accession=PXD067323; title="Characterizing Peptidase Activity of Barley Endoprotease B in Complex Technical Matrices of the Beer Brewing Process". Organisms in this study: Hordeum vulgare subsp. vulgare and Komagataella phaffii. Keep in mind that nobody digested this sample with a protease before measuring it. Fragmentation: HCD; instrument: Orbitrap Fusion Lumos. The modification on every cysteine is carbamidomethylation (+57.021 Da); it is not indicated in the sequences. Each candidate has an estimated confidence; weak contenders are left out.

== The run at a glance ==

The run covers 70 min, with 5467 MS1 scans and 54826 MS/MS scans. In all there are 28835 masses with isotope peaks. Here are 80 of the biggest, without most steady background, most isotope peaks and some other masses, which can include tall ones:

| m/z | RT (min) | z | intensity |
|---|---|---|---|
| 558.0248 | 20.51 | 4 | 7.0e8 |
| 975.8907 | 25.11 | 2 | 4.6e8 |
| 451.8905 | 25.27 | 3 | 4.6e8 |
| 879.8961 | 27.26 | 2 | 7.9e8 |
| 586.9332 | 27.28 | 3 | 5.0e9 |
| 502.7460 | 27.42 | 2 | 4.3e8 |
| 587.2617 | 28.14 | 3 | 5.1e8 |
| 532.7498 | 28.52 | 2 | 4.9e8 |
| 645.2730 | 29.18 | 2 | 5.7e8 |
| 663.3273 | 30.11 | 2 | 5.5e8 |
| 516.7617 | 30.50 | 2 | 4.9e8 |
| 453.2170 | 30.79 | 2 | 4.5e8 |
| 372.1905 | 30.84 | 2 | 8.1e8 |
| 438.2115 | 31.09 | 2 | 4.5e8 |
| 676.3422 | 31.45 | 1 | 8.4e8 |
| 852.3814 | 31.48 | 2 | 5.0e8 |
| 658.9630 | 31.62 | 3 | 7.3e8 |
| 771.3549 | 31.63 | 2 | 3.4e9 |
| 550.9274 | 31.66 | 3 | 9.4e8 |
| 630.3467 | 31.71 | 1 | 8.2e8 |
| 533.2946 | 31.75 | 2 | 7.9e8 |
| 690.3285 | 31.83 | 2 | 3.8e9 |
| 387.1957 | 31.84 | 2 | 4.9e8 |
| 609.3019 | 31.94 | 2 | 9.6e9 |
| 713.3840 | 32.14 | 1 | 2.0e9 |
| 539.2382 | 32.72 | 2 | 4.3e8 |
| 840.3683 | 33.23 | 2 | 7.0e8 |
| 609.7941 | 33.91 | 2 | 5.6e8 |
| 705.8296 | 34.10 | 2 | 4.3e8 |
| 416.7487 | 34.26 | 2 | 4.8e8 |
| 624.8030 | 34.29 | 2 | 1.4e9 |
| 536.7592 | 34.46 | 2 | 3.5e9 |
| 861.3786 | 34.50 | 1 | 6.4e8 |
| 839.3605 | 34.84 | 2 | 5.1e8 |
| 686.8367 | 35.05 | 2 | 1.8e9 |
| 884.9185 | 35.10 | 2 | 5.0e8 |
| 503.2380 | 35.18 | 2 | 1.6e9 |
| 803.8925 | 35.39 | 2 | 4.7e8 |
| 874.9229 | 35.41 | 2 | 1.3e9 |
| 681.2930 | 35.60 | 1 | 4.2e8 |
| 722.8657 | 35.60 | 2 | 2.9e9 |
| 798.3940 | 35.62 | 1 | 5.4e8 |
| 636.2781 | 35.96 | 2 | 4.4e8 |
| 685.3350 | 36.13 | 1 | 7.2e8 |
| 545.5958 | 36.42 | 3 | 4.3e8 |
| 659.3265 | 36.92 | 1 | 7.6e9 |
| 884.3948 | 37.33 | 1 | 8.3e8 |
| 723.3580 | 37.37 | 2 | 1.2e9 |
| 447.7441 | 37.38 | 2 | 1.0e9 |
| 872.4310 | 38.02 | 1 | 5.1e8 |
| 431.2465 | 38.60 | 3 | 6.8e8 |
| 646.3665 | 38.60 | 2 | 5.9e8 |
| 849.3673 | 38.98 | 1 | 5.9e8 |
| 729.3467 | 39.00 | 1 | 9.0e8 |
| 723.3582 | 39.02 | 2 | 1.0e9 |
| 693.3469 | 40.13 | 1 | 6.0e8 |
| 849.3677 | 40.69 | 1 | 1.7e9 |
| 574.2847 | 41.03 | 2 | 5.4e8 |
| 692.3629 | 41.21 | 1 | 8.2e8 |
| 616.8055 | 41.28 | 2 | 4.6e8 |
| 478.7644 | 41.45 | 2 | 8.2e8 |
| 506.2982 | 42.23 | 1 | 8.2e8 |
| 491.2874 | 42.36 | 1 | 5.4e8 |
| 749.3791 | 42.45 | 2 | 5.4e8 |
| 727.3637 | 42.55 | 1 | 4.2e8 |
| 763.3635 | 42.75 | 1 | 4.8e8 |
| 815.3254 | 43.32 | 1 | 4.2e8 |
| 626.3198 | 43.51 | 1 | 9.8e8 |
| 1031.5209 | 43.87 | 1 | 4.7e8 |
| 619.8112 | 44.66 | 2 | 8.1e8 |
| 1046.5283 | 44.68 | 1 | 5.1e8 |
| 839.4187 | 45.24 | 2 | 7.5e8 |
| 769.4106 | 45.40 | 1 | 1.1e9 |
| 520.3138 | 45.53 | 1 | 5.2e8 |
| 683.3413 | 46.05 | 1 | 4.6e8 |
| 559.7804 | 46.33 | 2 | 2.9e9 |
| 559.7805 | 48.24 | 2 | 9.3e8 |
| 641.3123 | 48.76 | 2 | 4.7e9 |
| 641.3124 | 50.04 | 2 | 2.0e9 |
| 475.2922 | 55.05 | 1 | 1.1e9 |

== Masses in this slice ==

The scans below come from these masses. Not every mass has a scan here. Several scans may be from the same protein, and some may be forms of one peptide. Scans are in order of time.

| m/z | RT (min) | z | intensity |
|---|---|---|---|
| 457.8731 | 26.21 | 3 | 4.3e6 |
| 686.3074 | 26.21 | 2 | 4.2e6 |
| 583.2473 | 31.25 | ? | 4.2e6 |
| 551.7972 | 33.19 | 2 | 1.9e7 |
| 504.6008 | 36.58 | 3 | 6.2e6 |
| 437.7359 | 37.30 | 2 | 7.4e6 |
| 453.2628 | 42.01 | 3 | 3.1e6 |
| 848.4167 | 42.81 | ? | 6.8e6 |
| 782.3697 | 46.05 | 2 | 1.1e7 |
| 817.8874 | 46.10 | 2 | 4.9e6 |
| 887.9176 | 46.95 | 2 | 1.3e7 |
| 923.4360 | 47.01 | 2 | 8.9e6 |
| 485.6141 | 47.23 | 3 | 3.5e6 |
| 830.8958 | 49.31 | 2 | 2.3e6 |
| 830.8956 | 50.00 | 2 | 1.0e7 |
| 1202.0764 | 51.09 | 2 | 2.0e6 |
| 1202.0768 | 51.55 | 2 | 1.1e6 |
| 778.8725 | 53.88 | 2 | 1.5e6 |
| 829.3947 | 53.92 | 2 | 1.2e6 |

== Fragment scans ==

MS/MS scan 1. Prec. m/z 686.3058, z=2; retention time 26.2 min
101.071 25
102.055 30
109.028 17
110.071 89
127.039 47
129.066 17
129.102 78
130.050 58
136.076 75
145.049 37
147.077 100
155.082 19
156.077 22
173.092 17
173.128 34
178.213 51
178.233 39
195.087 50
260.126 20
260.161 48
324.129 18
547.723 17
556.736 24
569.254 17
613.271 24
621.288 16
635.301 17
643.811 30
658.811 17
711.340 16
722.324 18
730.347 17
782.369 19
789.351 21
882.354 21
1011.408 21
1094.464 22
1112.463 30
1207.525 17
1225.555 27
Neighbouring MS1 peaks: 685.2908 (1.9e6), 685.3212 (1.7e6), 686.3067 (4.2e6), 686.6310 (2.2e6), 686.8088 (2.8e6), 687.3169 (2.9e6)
Possible peptides:
1. GHEDKDAEETLQ, probability 95%
Protein: Predicted protein (LOC123424293, F2CSK4, Hordeum vulgare)
Interpreted peaks:
101.071 25 Imm-Q
102.055 30 Imm-E
109.028 17 ?
110.071 89 Imm-H
127.039 47 ?
129.066 17 y1-H2O
129.102 78 ?
130.050 58 y1-NH3
136.076 75 ?
145.049 37 ?
147.077 100 y1
155.082 19 ?
156.077 22 ?
173.092 17 ?
173.128 34 ?
178.213 51 ?
178.233 39 ?
195.087 50 b2
260.126 20 ?
260.161 48 y2
324.129 18 b3
547.723 17 b10-H2O 2+
556.736 24 b10 2+
569.254 17 ?
613.271 24 b11 2+
621.288 16 ?
635.301 17 ?
643.811 30 ?
658.811 17 ?
711.340 16 ?
722.324 18 ?
730.347 17 ?
782.369 19 ?
789.351 21 ?
882.354 21 b8
1011.408 21 b9
1094.464 22 ?
1112.463 30 b10
1207.525 17 b11-H2O
1225.555 27 b11

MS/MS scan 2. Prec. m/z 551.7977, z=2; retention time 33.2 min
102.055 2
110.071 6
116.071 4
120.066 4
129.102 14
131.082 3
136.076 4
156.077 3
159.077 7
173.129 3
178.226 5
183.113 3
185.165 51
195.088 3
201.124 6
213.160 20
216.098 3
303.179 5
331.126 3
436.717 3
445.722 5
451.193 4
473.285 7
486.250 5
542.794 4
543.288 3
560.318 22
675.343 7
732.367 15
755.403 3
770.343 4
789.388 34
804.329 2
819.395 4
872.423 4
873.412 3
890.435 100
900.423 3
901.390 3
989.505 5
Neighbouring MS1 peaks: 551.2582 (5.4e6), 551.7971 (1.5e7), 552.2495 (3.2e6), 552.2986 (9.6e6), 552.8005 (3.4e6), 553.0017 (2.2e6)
Possible peptides:
1. LVTGGDSGIGRA, probability 99%
Protein: Predicted protein (LOC123424293, F2CSK4, Hordeum vulgare)
Interpreted peaks:
102.055 2 ?
110.071 6 ?
116.071 4 ?
120.066 4 ?
129.102 14 ?
131.082 3 int TG-CO
136.076 4 ?
156.077 3 ?
159.077 7 int TG
173.129 3 int VT-CO
178.226 5 ?
183.113 3 int VT-H2O
185.165 51 a2
195.088 3 ?
201.124 6 int VT
213.160 20 b2
216.098 3 int TGG
303.179 5 y3
331.126 3 int TGGD
436.717 3 y10-H2O 2+
445.722 5 y10 2+
451.193 4 ?
473.285 7 y5
486.250 5 y11-H2O 2+
542.794 4 precursor-H2O 2+
543.288 3 ?
560.318 22 y6
675.343 7 y7
732.367 15 y8
755.403 3 ?
770.343 4 ?
789.388 34 y9
804.329 2 ?
819.395 4 ?
872.423 4 y10-H2O
873.412 3 y10-NH3
890.435 100 y10
900.423 3 ?
901.390 3 ?
989.505 5 y11

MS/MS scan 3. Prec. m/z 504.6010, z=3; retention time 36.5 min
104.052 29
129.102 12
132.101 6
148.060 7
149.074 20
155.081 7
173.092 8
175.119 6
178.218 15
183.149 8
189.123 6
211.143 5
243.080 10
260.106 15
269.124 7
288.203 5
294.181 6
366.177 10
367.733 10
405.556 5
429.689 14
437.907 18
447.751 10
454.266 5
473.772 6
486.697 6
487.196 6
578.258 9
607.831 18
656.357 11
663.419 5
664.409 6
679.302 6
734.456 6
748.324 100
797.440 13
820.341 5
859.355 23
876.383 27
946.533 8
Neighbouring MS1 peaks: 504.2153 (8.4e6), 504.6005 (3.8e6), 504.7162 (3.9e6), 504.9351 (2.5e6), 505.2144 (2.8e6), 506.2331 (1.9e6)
Possible peptides:
1. EAPPGNPDAGAKIFK, probability 90%
Protein: Predicted protein (F2DJB5, Hordeum vulgare)
Interpreted peaks:
104.052 29 ?
129.102 12 y1-H2O
132.101 6 ?
148.060 7 ?
149.074 20 ?
155.081 7 ?
173.092 8 a2
175.119 6 ?
178.218 15 ?
183.149 8 ?
189.123 6 ?
211.143 5 ?
243.080 10 ?
260.106 15 ?
269.124 7 ?
288.203 5 ?
294.181 6 y2
366.177 10 ?
367.733 10 y7 2+
405.556 5 y12 3+
429.689 14 ?
437.907 18 y13 3+
447.751 10 ?
454.266 5 ?
473.772 6 y9 2+
486.697 6 ?
487.196 6 ?
578.258 9 ?
607.831 18 y12 2+
656.357 11 y13 2+
663.419 5 y6
664.409 6 ?
679.302 6 ?
734.456 6 y7
748.324 100 ?
797.440 13 ?
820.341 5 ?
859.355 23 ?
876.383 27 ?
946.533 8 y9

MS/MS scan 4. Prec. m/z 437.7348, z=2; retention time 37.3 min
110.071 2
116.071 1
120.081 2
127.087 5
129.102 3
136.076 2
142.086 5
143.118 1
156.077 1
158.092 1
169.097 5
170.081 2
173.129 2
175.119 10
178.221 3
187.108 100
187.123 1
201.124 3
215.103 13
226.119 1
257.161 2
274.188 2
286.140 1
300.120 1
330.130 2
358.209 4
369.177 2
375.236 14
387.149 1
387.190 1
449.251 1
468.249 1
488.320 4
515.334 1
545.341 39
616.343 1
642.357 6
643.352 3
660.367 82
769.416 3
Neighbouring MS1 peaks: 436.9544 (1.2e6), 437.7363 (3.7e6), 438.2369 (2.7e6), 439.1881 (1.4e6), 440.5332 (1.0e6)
Possible peptides:
1. DVDGITVR, probability 98%
Protein: VOC domain-containing protein (LOC123446645, A0A8I6YHR5, Hordeum vulgare)
Interpreted peaks:
110.071 2 ?
116.071 1 ?
120.081 2 ?
127.087 5 ?
129.102 3 ?
136.076 2 ?
142.086 5 ?
143.118 1 ?
156.077 1 ?
158.092 1 y1-NH3
169.097 5 ?
170.081 2 ?
173.129 2 int TV-CO
175.119 10 y1
178.221 3 ?
187.108 100 a2
187.123 1 ?
201.124 3 int TV
215.103 13 b2
226.119 1 ?
257.161 2 y2-NH3
274.188 2 y2
286.140 1 int DGI
300.120 1 ?
330.130 2 b3
358.209 4 y3-NH3
369.177 2 ?
375.236 14 y3
387.149 1 b4
387.190 1 int DGIT
449.251 1 ?
468.249 1 ?
488.320 4 y4
515.334 1 ?
545.341 39 y5
616.343 1 ?
642.357 6 y6-H2O
643.352 3 ?
660.367 82 y6
769.416 3 ?

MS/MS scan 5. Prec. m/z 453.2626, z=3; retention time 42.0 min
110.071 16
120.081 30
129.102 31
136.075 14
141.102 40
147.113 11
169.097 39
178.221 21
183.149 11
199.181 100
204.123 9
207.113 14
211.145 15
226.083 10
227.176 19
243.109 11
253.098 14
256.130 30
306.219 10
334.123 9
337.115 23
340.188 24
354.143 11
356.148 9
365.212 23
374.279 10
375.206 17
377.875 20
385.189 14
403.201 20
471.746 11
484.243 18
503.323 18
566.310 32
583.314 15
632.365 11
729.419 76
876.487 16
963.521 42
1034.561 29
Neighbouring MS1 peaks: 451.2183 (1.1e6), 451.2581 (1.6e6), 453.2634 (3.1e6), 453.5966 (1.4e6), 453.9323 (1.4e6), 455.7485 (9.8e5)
Possible peptides:
1. LIPASFPEEKVK, probability 99%
Protein: Predicted protein (LOC123424293, F2CSK4, Hordeum vulgare)
Interpreted peaks:
110.071 16 ?
120.081 30 Imm-F
129.102 31 y1-H2O
136.075 14 ?
141.102 40 int PA-CO
147.113 11 y1
169.097 39 int PA
178.221 21 ?
183.149 11 int IP-CO
199.181 100 a2
204.123 9 ?
207.113 14 ?
211.145 15 int IP
226.083 10 ?
227.176 19 b2
243.109 11 ?
253.098 14 ?
256.130 30 int PAS
306.219 10 b3-H2O
334.123 9 ?
337.115 23 ?
340.188 24 ?
354.143 11 ?
356.148 9 int PEE
365.212 23 y6 2+
374.279 10 y3
375.206 17 ?
377.875 20 y10 3+
385.189 14 ?
403.201 20 int PASF
471.746 11 ?
484.243 18 int PEEK
503.323 18 y4
566.310 32 y10 2+
583.314 15 int PEEKV
632.365 11 y5
729.419 76 y6
876.487 16 y7
963.521 42 y8
1034.561 29 y9

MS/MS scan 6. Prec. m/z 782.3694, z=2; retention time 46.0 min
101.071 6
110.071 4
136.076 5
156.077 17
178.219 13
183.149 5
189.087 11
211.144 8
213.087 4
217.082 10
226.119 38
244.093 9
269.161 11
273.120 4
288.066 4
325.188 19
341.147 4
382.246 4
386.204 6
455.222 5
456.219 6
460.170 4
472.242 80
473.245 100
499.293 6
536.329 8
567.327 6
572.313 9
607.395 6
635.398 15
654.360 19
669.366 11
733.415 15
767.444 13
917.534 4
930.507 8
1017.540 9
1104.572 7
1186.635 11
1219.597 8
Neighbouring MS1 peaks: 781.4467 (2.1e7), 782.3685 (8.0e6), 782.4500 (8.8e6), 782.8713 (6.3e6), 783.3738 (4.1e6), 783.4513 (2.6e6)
Possible peptides:
1. SEQDSSYISGQILH, probability 99%
Protein: Predicted protein (LOC123424293, F2CSK4, Hordeum vulgare)
Interpreted peaks:
101.071 6 Imm-Q
110.071 4 Imm-H
136.076 5 Imm-Y
156.077 17 y1
178.219 13 ?
183.149 5 ?
189.087 11 a2
211.144 8 ?
213.087 4 ?
217.082 10 b2
226.119 38 ?
244.093 9 ?
269.161 11 y2
273.120 4 int SGQ
288.066 4 ?
325.188 19 ?
341.147 4 ?
382.246 4 y3
386.204 6 int ISGQ
455.222 5 ?
456.219 6 ?
460.170 4 b4
472.242 80 ?
473.245 100 ?
499.293 6 ?
536.329 8 ?
567.327 6 y5
572.313 9 ?
607.395 6 ?
635.398 15 ?
654.360 19 y6
669.366 11 ?
733.415 15 ?
767.444 13 y7
917.534 4 ?
930.507 8 y8
1017.540 9 y9
1104.572 7 y10
1186.635 11 ?
1219.597 8 y11

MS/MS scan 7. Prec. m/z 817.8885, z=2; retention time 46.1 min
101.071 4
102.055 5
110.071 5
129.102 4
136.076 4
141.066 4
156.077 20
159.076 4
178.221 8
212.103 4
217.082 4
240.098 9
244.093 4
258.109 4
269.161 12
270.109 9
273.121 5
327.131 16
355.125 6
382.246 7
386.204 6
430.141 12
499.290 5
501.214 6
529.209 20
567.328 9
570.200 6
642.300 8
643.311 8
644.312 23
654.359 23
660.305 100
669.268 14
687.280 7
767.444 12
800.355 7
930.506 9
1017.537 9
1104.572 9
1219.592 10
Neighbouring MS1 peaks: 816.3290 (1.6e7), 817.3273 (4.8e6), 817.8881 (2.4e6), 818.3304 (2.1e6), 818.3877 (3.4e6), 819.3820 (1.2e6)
Against scan 6, this peptide measures about 71.04 Da heavier. Shared peaks include that scan's y3, y5, y6, y7, y8, y9, y10 and y11.
Possible peptides:
1. ASEQDSSYISGQILH, probability 99%
Protein: Predicted protein (LOC123424293, F2CSK4, Hordeum vulgare)
Interpreted peaks:
101.071 4 Imm-Q
102.055 5 Imm-E
110.071 5 Imm-H
129.102 4 ?
136.076 4 Imm-Y
141.066 4 b2-H2O
156.077 20 y1
159.076 4 b2
178.221 8 ?
212.103 4 ?
217.082 4 ?
240.098 9 ?
244.093 4 ?
258.109 4 ?
269.161 12 y2
270.109 9 b3-H2O
273.121 5 int SGQ
327.131 16 ?
355.125 6 ?
382.246 7 y3
386.204 6 int ISGQ
430.141 12 ?
499.290 5 ?
501.214 6 ?
529.209 20 ?
567.328 9 y5
570.200 6 ?
642.300 8 ?
643.311 8 ?
644.312 23 ?
654.359 23 y6
660.305 100 ?
669.268 14 ?
687.280 7 ?
767.444 12 y7
800.355 7 ?
930.506 9 y8
1017.537 9 y9
1104.572 9 y10
1219.592 10 y11

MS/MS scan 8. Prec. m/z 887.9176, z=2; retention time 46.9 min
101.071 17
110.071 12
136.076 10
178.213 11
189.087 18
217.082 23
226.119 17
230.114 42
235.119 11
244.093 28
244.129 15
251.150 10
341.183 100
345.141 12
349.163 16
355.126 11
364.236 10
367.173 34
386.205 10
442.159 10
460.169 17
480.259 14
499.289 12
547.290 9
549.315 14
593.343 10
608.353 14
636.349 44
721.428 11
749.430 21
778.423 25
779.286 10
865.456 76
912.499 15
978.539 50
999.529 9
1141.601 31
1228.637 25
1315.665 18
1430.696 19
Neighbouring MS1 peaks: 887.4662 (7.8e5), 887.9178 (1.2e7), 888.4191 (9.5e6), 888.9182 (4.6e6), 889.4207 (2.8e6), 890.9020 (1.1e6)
Against scan 6, this peptide measures about 211.10 Da heavier. The peaks in common include scan 6's b2 and b4. Moved by the same mass: scan 6's y1 to 367.173 (y3 here), y2 to 480.259 (y4 here), y3 to 593.343 (y5 here), y5 to 778.423 (y7 here), y6 to 865.456 (y8 here).
Possible peptides:
1. SEQDSSYISGQILHPN, probability 99%
Protein: Predicted protein (LOC123424293, F2CSK4, Hordeum vulgare)
Interpreted peaks:
101.071 17 Imm-Q
110.071 12 Imm-H
136.076 10 Imm-Y
178.213 11 ?
189.087 18 a2
217.082 23 b2
226.119 17 ?
230.114 42 y2
235.119 11 int HP
244.093 28 int QD
244.129 15 ?
251.150 10 int LH
341.183 100 ?
345.141 12 b3
349.163 16 y3-H2O
355.126 11 ?
364.236 10 int ILH
367.173 34 y3
386.205 10 int ISGQ
442.159 10 b4-H2O
460.169 17 b4
480.259 14 y4
499.289 12 ?
547.290 9 ?
549.315 14 ?
593.343 10 y5
608.353 14 ?
636.349 44 ?
721.428 11 ?
749.430 21 ?
778.423 25 y7
779.286 10 b7-H2O
865.456 76 y8
912.499 15 ?
978.539 50 y9
999.529 9 ?
1141.601 31 y10
1228.637 25 y11
1315.665 18 y12
1430.696 19 y13

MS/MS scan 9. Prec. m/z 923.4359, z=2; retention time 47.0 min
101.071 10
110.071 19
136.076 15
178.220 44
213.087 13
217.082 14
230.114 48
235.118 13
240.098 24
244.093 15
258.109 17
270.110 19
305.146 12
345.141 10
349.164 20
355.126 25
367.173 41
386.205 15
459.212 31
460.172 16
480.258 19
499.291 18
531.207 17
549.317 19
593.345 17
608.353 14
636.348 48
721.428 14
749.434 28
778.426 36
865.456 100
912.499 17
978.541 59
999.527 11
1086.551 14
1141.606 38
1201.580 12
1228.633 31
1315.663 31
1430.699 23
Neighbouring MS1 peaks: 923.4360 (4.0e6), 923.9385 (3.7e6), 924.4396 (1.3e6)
Compared with scan 8, the neutral mass is about 71.04 Da heavier. The peaks in common include that scan's y5, y7, y8, y9, y10, y11, y12 and y13. Moved by the same mass: scan 8's b4 to 531.207 (b5 here).
Possible peptides:
1. ASEQDSSYISGQILHPN, probability 99%
Protein: Predicted protein (LOC123424293, F2CSK4, Hordeum vulgare)
Interpreted peaks:
101.071 10 Imm-Q
110.071 19 Imm-H
136.076 15 Imm-Y
178.220 44 ?
213.087 13 y2-NH3
217.082 14 int SE
230.114 48 y2
235.118 13 int HP
240.098 24 int EQ-H2O
244.093 15 int QD
258.109 17 int EQ
270.110 19 b3-H2O
305.146 12 ?
345.141 10 int SEQ
349.164 20 y3-H2O
355.126 25 ?
367.173 41 y3
386.205 15 int ISGQ
459.212 31 ?
460.172 16 int SEQD
480.258 19 y4
499.291 18 ?
531.207 17 b5
549.317 19 ?
593.345 17 y5
608.353 14 ?
636.348 48 ?
721.428 14 ?
749.434 28 ?
778.426 36 y7
865.456 100 y8
912.499 17 ?
978.541 59 y9
999.527 11 ?
1086.551 14 ?
1141.606 38 y10
1201.580 12 ?
1228.633 31 y11
1315.663 31 y12
1430.699 23 y13

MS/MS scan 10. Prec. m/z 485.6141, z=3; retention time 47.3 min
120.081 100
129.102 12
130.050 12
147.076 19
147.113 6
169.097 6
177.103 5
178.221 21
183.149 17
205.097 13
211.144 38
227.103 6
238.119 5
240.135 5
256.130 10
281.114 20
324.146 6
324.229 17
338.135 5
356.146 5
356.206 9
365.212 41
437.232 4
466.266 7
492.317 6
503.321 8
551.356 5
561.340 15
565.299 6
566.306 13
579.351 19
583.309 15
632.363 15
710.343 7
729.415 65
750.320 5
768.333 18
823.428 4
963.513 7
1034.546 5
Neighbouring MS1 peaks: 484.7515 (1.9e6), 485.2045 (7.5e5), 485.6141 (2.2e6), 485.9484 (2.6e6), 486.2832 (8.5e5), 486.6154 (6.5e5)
Compared with scan 5, the neutral mass is about 97.05 Da heavier. The peaks in common include scan 5's y1, y4, y5, y6, y6 2+, y8, y9 and y10 2+. Moved by the same mass: scan 5's b2 to 324.229 (b3 here).
Possible peptides:
1. PLIPASFPEEKVK, probability 99%
Protein: Predicted protein (LOC123424293, F2CSK4, Hordeum vulgare)
Interpreted peaks:
120.081 100 Imm-F
129.102 12 y1-H2O
130.050 12 ?
147.076 19 ?
147.113 6 y1
169.097 6 int PA
177.103 5 ?
178.221 21 ?
183.149 17 a2
205.097 13 ?
211.144 38 b2
227.103 6 int PE
238.119 5 int PAS-H2O
240.135 5 ?
256.130 10 int PAS
281.114 20 ?
324.146 6 ?
324.229 17 b3
338.135 5 int PEE-H2O
356.146 5 int PEE
356.206 9 y6-H2O 2+
365.212 41 y6 2+
437.232 4 ?
466.266 7 ?
492.317 6 b5
503.321 8 y4
551.356 5 a6
561.340 15 b6-H2O
565.299 6 ?
566.306 13 y10 2+
579.351 19 b6
583.309 15 int PEEKV
632.363 15 y5
710.343 7 ?
729.415 65 y6
750.320 5 ?
768.333 18 ?
823.428 4 ?
963.513 7 y8
1034.546 5 y9

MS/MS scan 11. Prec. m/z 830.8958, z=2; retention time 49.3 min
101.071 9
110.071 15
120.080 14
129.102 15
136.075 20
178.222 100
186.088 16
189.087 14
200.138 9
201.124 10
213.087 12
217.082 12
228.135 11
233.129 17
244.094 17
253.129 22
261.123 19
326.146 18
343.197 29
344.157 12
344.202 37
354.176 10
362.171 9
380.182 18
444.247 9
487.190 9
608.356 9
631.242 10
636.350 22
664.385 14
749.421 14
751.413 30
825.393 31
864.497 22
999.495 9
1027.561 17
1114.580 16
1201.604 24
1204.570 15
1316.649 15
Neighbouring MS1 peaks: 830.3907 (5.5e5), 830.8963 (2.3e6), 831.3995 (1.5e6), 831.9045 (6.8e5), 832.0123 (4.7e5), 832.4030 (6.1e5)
Relative to scan 6, this peptide measures about 97.05 Da heavier. The peaks in common include scan 6's b2. Moved by the same mass: scan 6's y1 to 253.129 (y2 here), y5 to 664.385 (y6 here), y6 to 751.413 (y7 here), y7 to 864.497 (y8 here), y8 to 1027.561 (y9 here).
Possible peptides:
1. SEQDSSYISGQILHP, probability 99%
Protein: Predicted protein (LOC123424293, F2CSK4, Hordeum vulgare)
Interpreted peaks:
101.071 9 Imm-Q
110.071 15 Imm-H
120.080 14 ?
129.102 15 ?
136.075 20 Imm-Y
178.222 100 ?
186.088 16 ?
189.087 14 a2
200.138 9 ?
201.124 10 ?
213.087 12 ?
217.082 12 b2
228.135 11 ?
233.129 17 ?
244.094 17 ?
253.129 22 y2
261.123 19 ?
326.146 18 ?
343.197 29 ?
344.157 12 ?
344.202 37 ?
354.176 10 ?
362.171 9 ?
380.182 18 ?
444.247 9 ?
487.190 9 ?
608.356 9 ?
631.242 10 ?
636.350 22 ?
664.385 14 y6
749.421 14 ?
751.413 30 y7
825.393 31 ?
864.497 22 y8
999.495 9 ?
1027.561 17 y9
1114.580 16 y10
1201.604 24 y11
1204.570 15 ?
1316.649 15 y12

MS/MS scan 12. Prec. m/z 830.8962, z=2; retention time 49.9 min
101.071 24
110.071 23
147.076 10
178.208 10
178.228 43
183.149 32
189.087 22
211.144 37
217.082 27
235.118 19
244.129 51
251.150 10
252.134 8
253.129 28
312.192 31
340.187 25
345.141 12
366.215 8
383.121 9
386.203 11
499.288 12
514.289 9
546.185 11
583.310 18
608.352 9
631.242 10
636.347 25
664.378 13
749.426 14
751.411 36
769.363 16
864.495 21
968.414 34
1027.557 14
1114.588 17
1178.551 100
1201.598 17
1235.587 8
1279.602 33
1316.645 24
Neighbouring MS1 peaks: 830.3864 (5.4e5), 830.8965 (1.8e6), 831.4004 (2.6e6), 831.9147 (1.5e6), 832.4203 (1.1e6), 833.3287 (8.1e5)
The same precursor as scan 11. Shared peaks include that scan's b2, y2, y6, y7, y8, y9, y10 and y12.
Possible peptides:
1. SEQDSSYISGQILHP, probability 99%
Protein: Predicted protein (LOC123424293, F2CSK4, Hordeum vulgare)
Interpreted peaks:
101.071 24 Imm-Q
110.071 23 Imm-H
147.076 10 ?
178.208 10 ?
178.228 43 ?
183.149 32 ?
189.087 22 a2
211.144 37 ?
217.082 27 b2
235.118 19 y2-H2O
244.129 51 ?
251.150 10 ?
252.134 8 ?
253.129 28 y2
312.192 31 ?
340.187 25 ?
345.141 12 b3
366.215 8 y3
383.121 9 ?
386.203 11 int ISGQ
499.288 12 ?
514.289 9 ?
546.185 11 ?
583.310 18 ?
608.352 9 ?
631.242 10 ?
636.347 25 ?
664.378 13 y6
749.426 14 ?
751.411 36 y7
769.363 16 ?
864.495 21 y8
968.414 34 ?
1027.557 14 y9
1114.588 17 y10
1178.551 100 ?
1201.598 17 ?
1235.587 8 ?
1279.602 33 ?
1316.645 24 y12

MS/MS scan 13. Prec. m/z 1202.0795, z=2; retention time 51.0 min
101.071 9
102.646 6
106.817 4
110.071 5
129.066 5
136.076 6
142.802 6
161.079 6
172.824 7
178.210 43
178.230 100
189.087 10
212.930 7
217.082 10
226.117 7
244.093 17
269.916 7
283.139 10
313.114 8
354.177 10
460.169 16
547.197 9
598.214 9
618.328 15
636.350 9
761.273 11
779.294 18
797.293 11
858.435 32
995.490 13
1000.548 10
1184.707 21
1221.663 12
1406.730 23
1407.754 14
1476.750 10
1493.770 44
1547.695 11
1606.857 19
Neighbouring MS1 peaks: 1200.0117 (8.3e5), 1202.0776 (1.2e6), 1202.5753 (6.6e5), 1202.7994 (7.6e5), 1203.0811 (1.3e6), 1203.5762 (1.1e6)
Compared with scan 8, the neutral mass is about 628.32 Da heavier. Shared peaks include that scan's b2 and b4. Shifted by that mass: that scan's y2 to 858.435 (y9 here), y3 to 995.490 (y10 here), y5 to 1221.663 (y12 here), y7 to 1406.730 (y14 here), y8 to 1493.770 (y15 here).
Possible peptides:
1. SEQDSSYISGQILHPNGGTIVNS, probability 90%
Protein: Predicted protein (LOC123424293, F2CSK4, Hordeum vulgare)
Interpreted peaks:
101.071 9 Imm-Q
102.646 6 ?
106.817 4 ?
110.071 5 Imm-H
129.066 5 ?
136.076 6 Imm-Y
142.802 6 ?
161.079 6 ?
172.824 7 ?
178.210 43 ?
178.230 100 ?
189.087 10 a2
212.930 7 ?
217.082 10 b2
226.117 7 ?
244.093 17 int QD
269.916 7 ?
283.139 10 ?
313.114 8 ?
354.177 10 ?
460.169 16 b4
547.197 9 b5
598.214 9 ?
618.328 15 ?
636.350 9 ?
761.273 11 ?
779.294 18 b7-H2O
797.293 11 b7
858.435 32 y9
995.490 13 y10
1000.548 10 ?
1184.707 21 ?
1221.663 12 y12
1406.730 23 y14
1407.754 14 ?
1476.750 10 y15-NH3
1493.770 44 y15
1547.695 11 ?
1606.857 19 y16

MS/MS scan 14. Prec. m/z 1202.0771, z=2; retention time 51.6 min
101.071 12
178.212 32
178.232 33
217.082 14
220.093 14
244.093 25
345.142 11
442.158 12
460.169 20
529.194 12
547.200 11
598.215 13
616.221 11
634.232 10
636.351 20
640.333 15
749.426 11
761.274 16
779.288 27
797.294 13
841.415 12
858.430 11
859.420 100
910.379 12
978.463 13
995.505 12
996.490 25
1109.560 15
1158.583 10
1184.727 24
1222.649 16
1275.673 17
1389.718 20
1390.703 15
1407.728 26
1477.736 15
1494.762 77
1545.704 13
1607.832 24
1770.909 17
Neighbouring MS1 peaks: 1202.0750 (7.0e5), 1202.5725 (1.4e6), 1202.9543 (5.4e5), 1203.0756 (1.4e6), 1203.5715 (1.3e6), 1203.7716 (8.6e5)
The same precursor as scan 13. Shared peaks include scan 13's b2, b4, b5, b7 and y9.
Possible peptides:
1. SEQDSSYISGQILHPNGGTIVNS, probability 90%
Protein: Predicted protein (LOC123424293, F2CSK4, Hordeum vulgare)
Interpreted peaks:
101.071 12 Imm-Q
178.212 32 ?
178.232 33 ?
217.082 14 b2
220.093 14 y2
244.093 25 ?
345.142 11 b3
442.158 12 b4-H2O
460.169 20 b4
529.194 12 b5-H2O
547.200 11 b5
598.215 13 ?
616.221 11 b6-H2O
634.232 10 b6
636.351 20 ?
640.333 15 ?
749.426 11 ?
761.274 16 ?
779.288 27 b7-H2O
797.294 13 b7
841.415 12 y9-NH3
858.430 11 y9
859.420 100 ?
910.379 12 b8
978.463 13 y10-NH3
995.505 12 ?
996.490 25 ?
1109.560 15 ?
1158.583 10 ?
1184.727 24 ?
1222.649 16 ?
1275.673 17 ?
1389.718 20 y14-NH3
1390.703 15 ?
1407.728 26 ?
1477.736 15 ?
1494.762 77 ?
1545.704 13 b14
1607.832 24 ?
1770.909 17 ?

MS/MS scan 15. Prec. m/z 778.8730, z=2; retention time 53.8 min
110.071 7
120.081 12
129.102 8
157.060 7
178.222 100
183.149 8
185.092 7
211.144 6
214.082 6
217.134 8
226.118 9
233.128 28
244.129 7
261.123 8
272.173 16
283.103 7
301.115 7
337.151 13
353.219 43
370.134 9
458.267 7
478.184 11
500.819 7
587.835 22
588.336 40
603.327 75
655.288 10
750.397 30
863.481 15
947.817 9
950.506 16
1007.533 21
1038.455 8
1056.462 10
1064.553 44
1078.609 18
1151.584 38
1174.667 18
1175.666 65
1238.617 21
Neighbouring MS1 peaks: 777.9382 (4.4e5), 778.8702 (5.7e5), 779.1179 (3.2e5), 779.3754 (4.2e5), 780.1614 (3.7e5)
Possible peptides:
1. SGSSSSGGSLFPSFPR, probability 99%
Protein: Predicted protein (LOC123449058, F2DYL9, Hordeum vulgare)
Interpreted peaks:
110.071 7 ?
120.081 12 Imm-F
129.102 8 ?
157.060 7 ?
178.222 100 ?
183.149 8 ?
185.092 7 ?
211.144 6 ?
214.082 6 b3-H2O
217.134 8 ?
226.118 9 ?
233.128 28 ?
244.129 7 ?
261.123 8 ?
272.173 16 y2
283.103 7 ?
301.115 7 b4-H2O
337.151 13 ?
353.219 43 ?
370.134 9 ?
458.267 7 ?
478.184 11 ?
500.819 7 ?
587.835 22 ?
588.336 40 ?
603.327 75 y5
655.288 10 ?
750.397 30 y6
863.481 15 y7
947.817 9 ?
950.506 16 y8
1007.533 21 y9
1038.455 8 ?
1056.462 10 ?
1064.553 44 y10
1078.609 18 ?
1151.584 38 y11
1174.667 18 ?
1175.666 65 ?
1238.617 21 y12

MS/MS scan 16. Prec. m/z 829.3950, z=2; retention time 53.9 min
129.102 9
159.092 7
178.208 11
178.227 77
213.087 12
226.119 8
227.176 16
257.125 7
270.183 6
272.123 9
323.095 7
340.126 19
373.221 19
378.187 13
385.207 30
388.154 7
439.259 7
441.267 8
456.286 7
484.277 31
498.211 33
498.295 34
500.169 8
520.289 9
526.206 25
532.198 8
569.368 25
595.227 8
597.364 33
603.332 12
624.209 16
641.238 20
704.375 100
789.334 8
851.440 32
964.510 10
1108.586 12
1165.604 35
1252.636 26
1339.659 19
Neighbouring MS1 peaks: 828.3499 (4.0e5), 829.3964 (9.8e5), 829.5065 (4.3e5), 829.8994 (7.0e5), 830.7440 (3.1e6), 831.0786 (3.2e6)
Relative to scan 15, this peptide measures about 101.04 Da heavier. Shifted by that mass: scan 15's y2 to 373.221 (y3 here), y5 to 704.375 (y6 here), y6 to 851.440 (y7 here), y9 to 1108.586 (y10 here), y10 to 1165.604 (y11 here).
Possible peptides:
1. SGSSSSGGSLFPSFPRT, probability 99%
Protein: Predicted protein (LOC123449058, F2DYL9, Hordeum vulgare)
Interpreted peaks:
129.102 9 ?
159.092 7 ?
178.208 11 ?
178.227 77 ?
213.087 12 ?
226.119 8 ?
227.176 16 ?
257.125 7 ?
270.183 6 ?
272.123 9 ?
323.095 7 ?
340.126 19 ?
373.221 19 y3
378.187 13 ?
385.207 30 ?
388.154 7 ?
439.259 7 ?
441.267 8 ?
456.286 7 ?
484.277 31 ?
498.211 33 ?
498.295 34 ?
500.169 8 ?
520.289 9 y4
526.206 25 ?
532.198 8 b7-H2O
569.368 25 ?
595.227 8 ?
597.364 33 ?
603.332 12 ?
624.209 16 ?
641.238 20 ?
704.375 100 y6
789.334 8 b10-H2O
851.440 32 y7
964.510 10 ?
1108.586 12 y10
1165.604 35 y11
1252.636 26 y12
1339.659 19 y13

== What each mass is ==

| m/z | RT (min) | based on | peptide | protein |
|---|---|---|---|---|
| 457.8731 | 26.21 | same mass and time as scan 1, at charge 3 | GHEDKDAEETLQ | Predicted protein (F2CSK4) |
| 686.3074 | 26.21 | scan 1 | GHEDKDAEETLQ | Predicted protein (F2CSK4) |
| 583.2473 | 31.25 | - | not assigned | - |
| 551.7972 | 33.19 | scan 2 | LVTGGDSGIGRA | Predicted protein (F2CSK4) |
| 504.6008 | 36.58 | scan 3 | EAPPGNPDAGAKIFK | Predicted protein (F2DJB5) |
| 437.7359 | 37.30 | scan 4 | DVDGITVR | VOC domain-containing protein (A0A8I6YHR5) |
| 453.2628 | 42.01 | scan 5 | LIPASFPEEKVK | Predicted protein (F2CSK4) |
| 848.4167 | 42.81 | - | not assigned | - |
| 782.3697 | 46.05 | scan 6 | SEQDSSYISGQILH | Predicted protein (F2CSK4) |
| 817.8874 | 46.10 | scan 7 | ASEQDSSYISGQILH | Predicted protein (F2CSK4) |
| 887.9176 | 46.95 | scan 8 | SEQDSSYISGQILHPN | Predicted protein (F2CSK4) |
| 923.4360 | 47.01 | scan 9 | ASEQDSSYISGQILHPN | Predicted protein (F2CSK4) |
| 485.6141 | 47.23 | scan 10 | PLIPASFPEEKVK | Predicted protein (F2CSK4) |
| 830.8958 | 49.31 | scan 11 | SEQDSSYISGQILHP | Predicted protein (F2CSK4) |
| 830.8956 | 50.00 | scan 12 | SEQDSSYISGQILHP | Predicted protein (F2CSK4) |
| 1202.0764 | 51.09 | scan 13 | SEQDSSYISGQILHPNGGTIVNS | Predicted protein (F2CSK4) |
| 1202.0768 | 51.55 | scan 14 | SEQDSSYISGQILHPNGGTIVNS | Predicted protein (F2CSK4) |
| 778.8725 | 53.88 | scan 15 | SGSSSSGGSLFPSFPR | Predicted protein (F2DYL9) |
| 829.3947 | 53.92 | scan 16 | SGSSSSGGSLFPSFPRT | Predicted protein (F2DYL9) |

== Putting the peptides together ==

- Scans 1, 2, 5, 6, 7, 8, 9, 10, 11, 12, 13 and 14: 10 peptides of Predicted protein (LOC123424293, F2CSK4, Hordeum vulgare). These scans cover residues 98-109, 128-139, 287-299 and 324-347 of its 347 residues.
- Scans 15 and 16: 2 peptides of Predicted protein (LOC123449058, F2DYL9, Hordeum vulgare). These scans cover residues 28-44 of its 161 residues.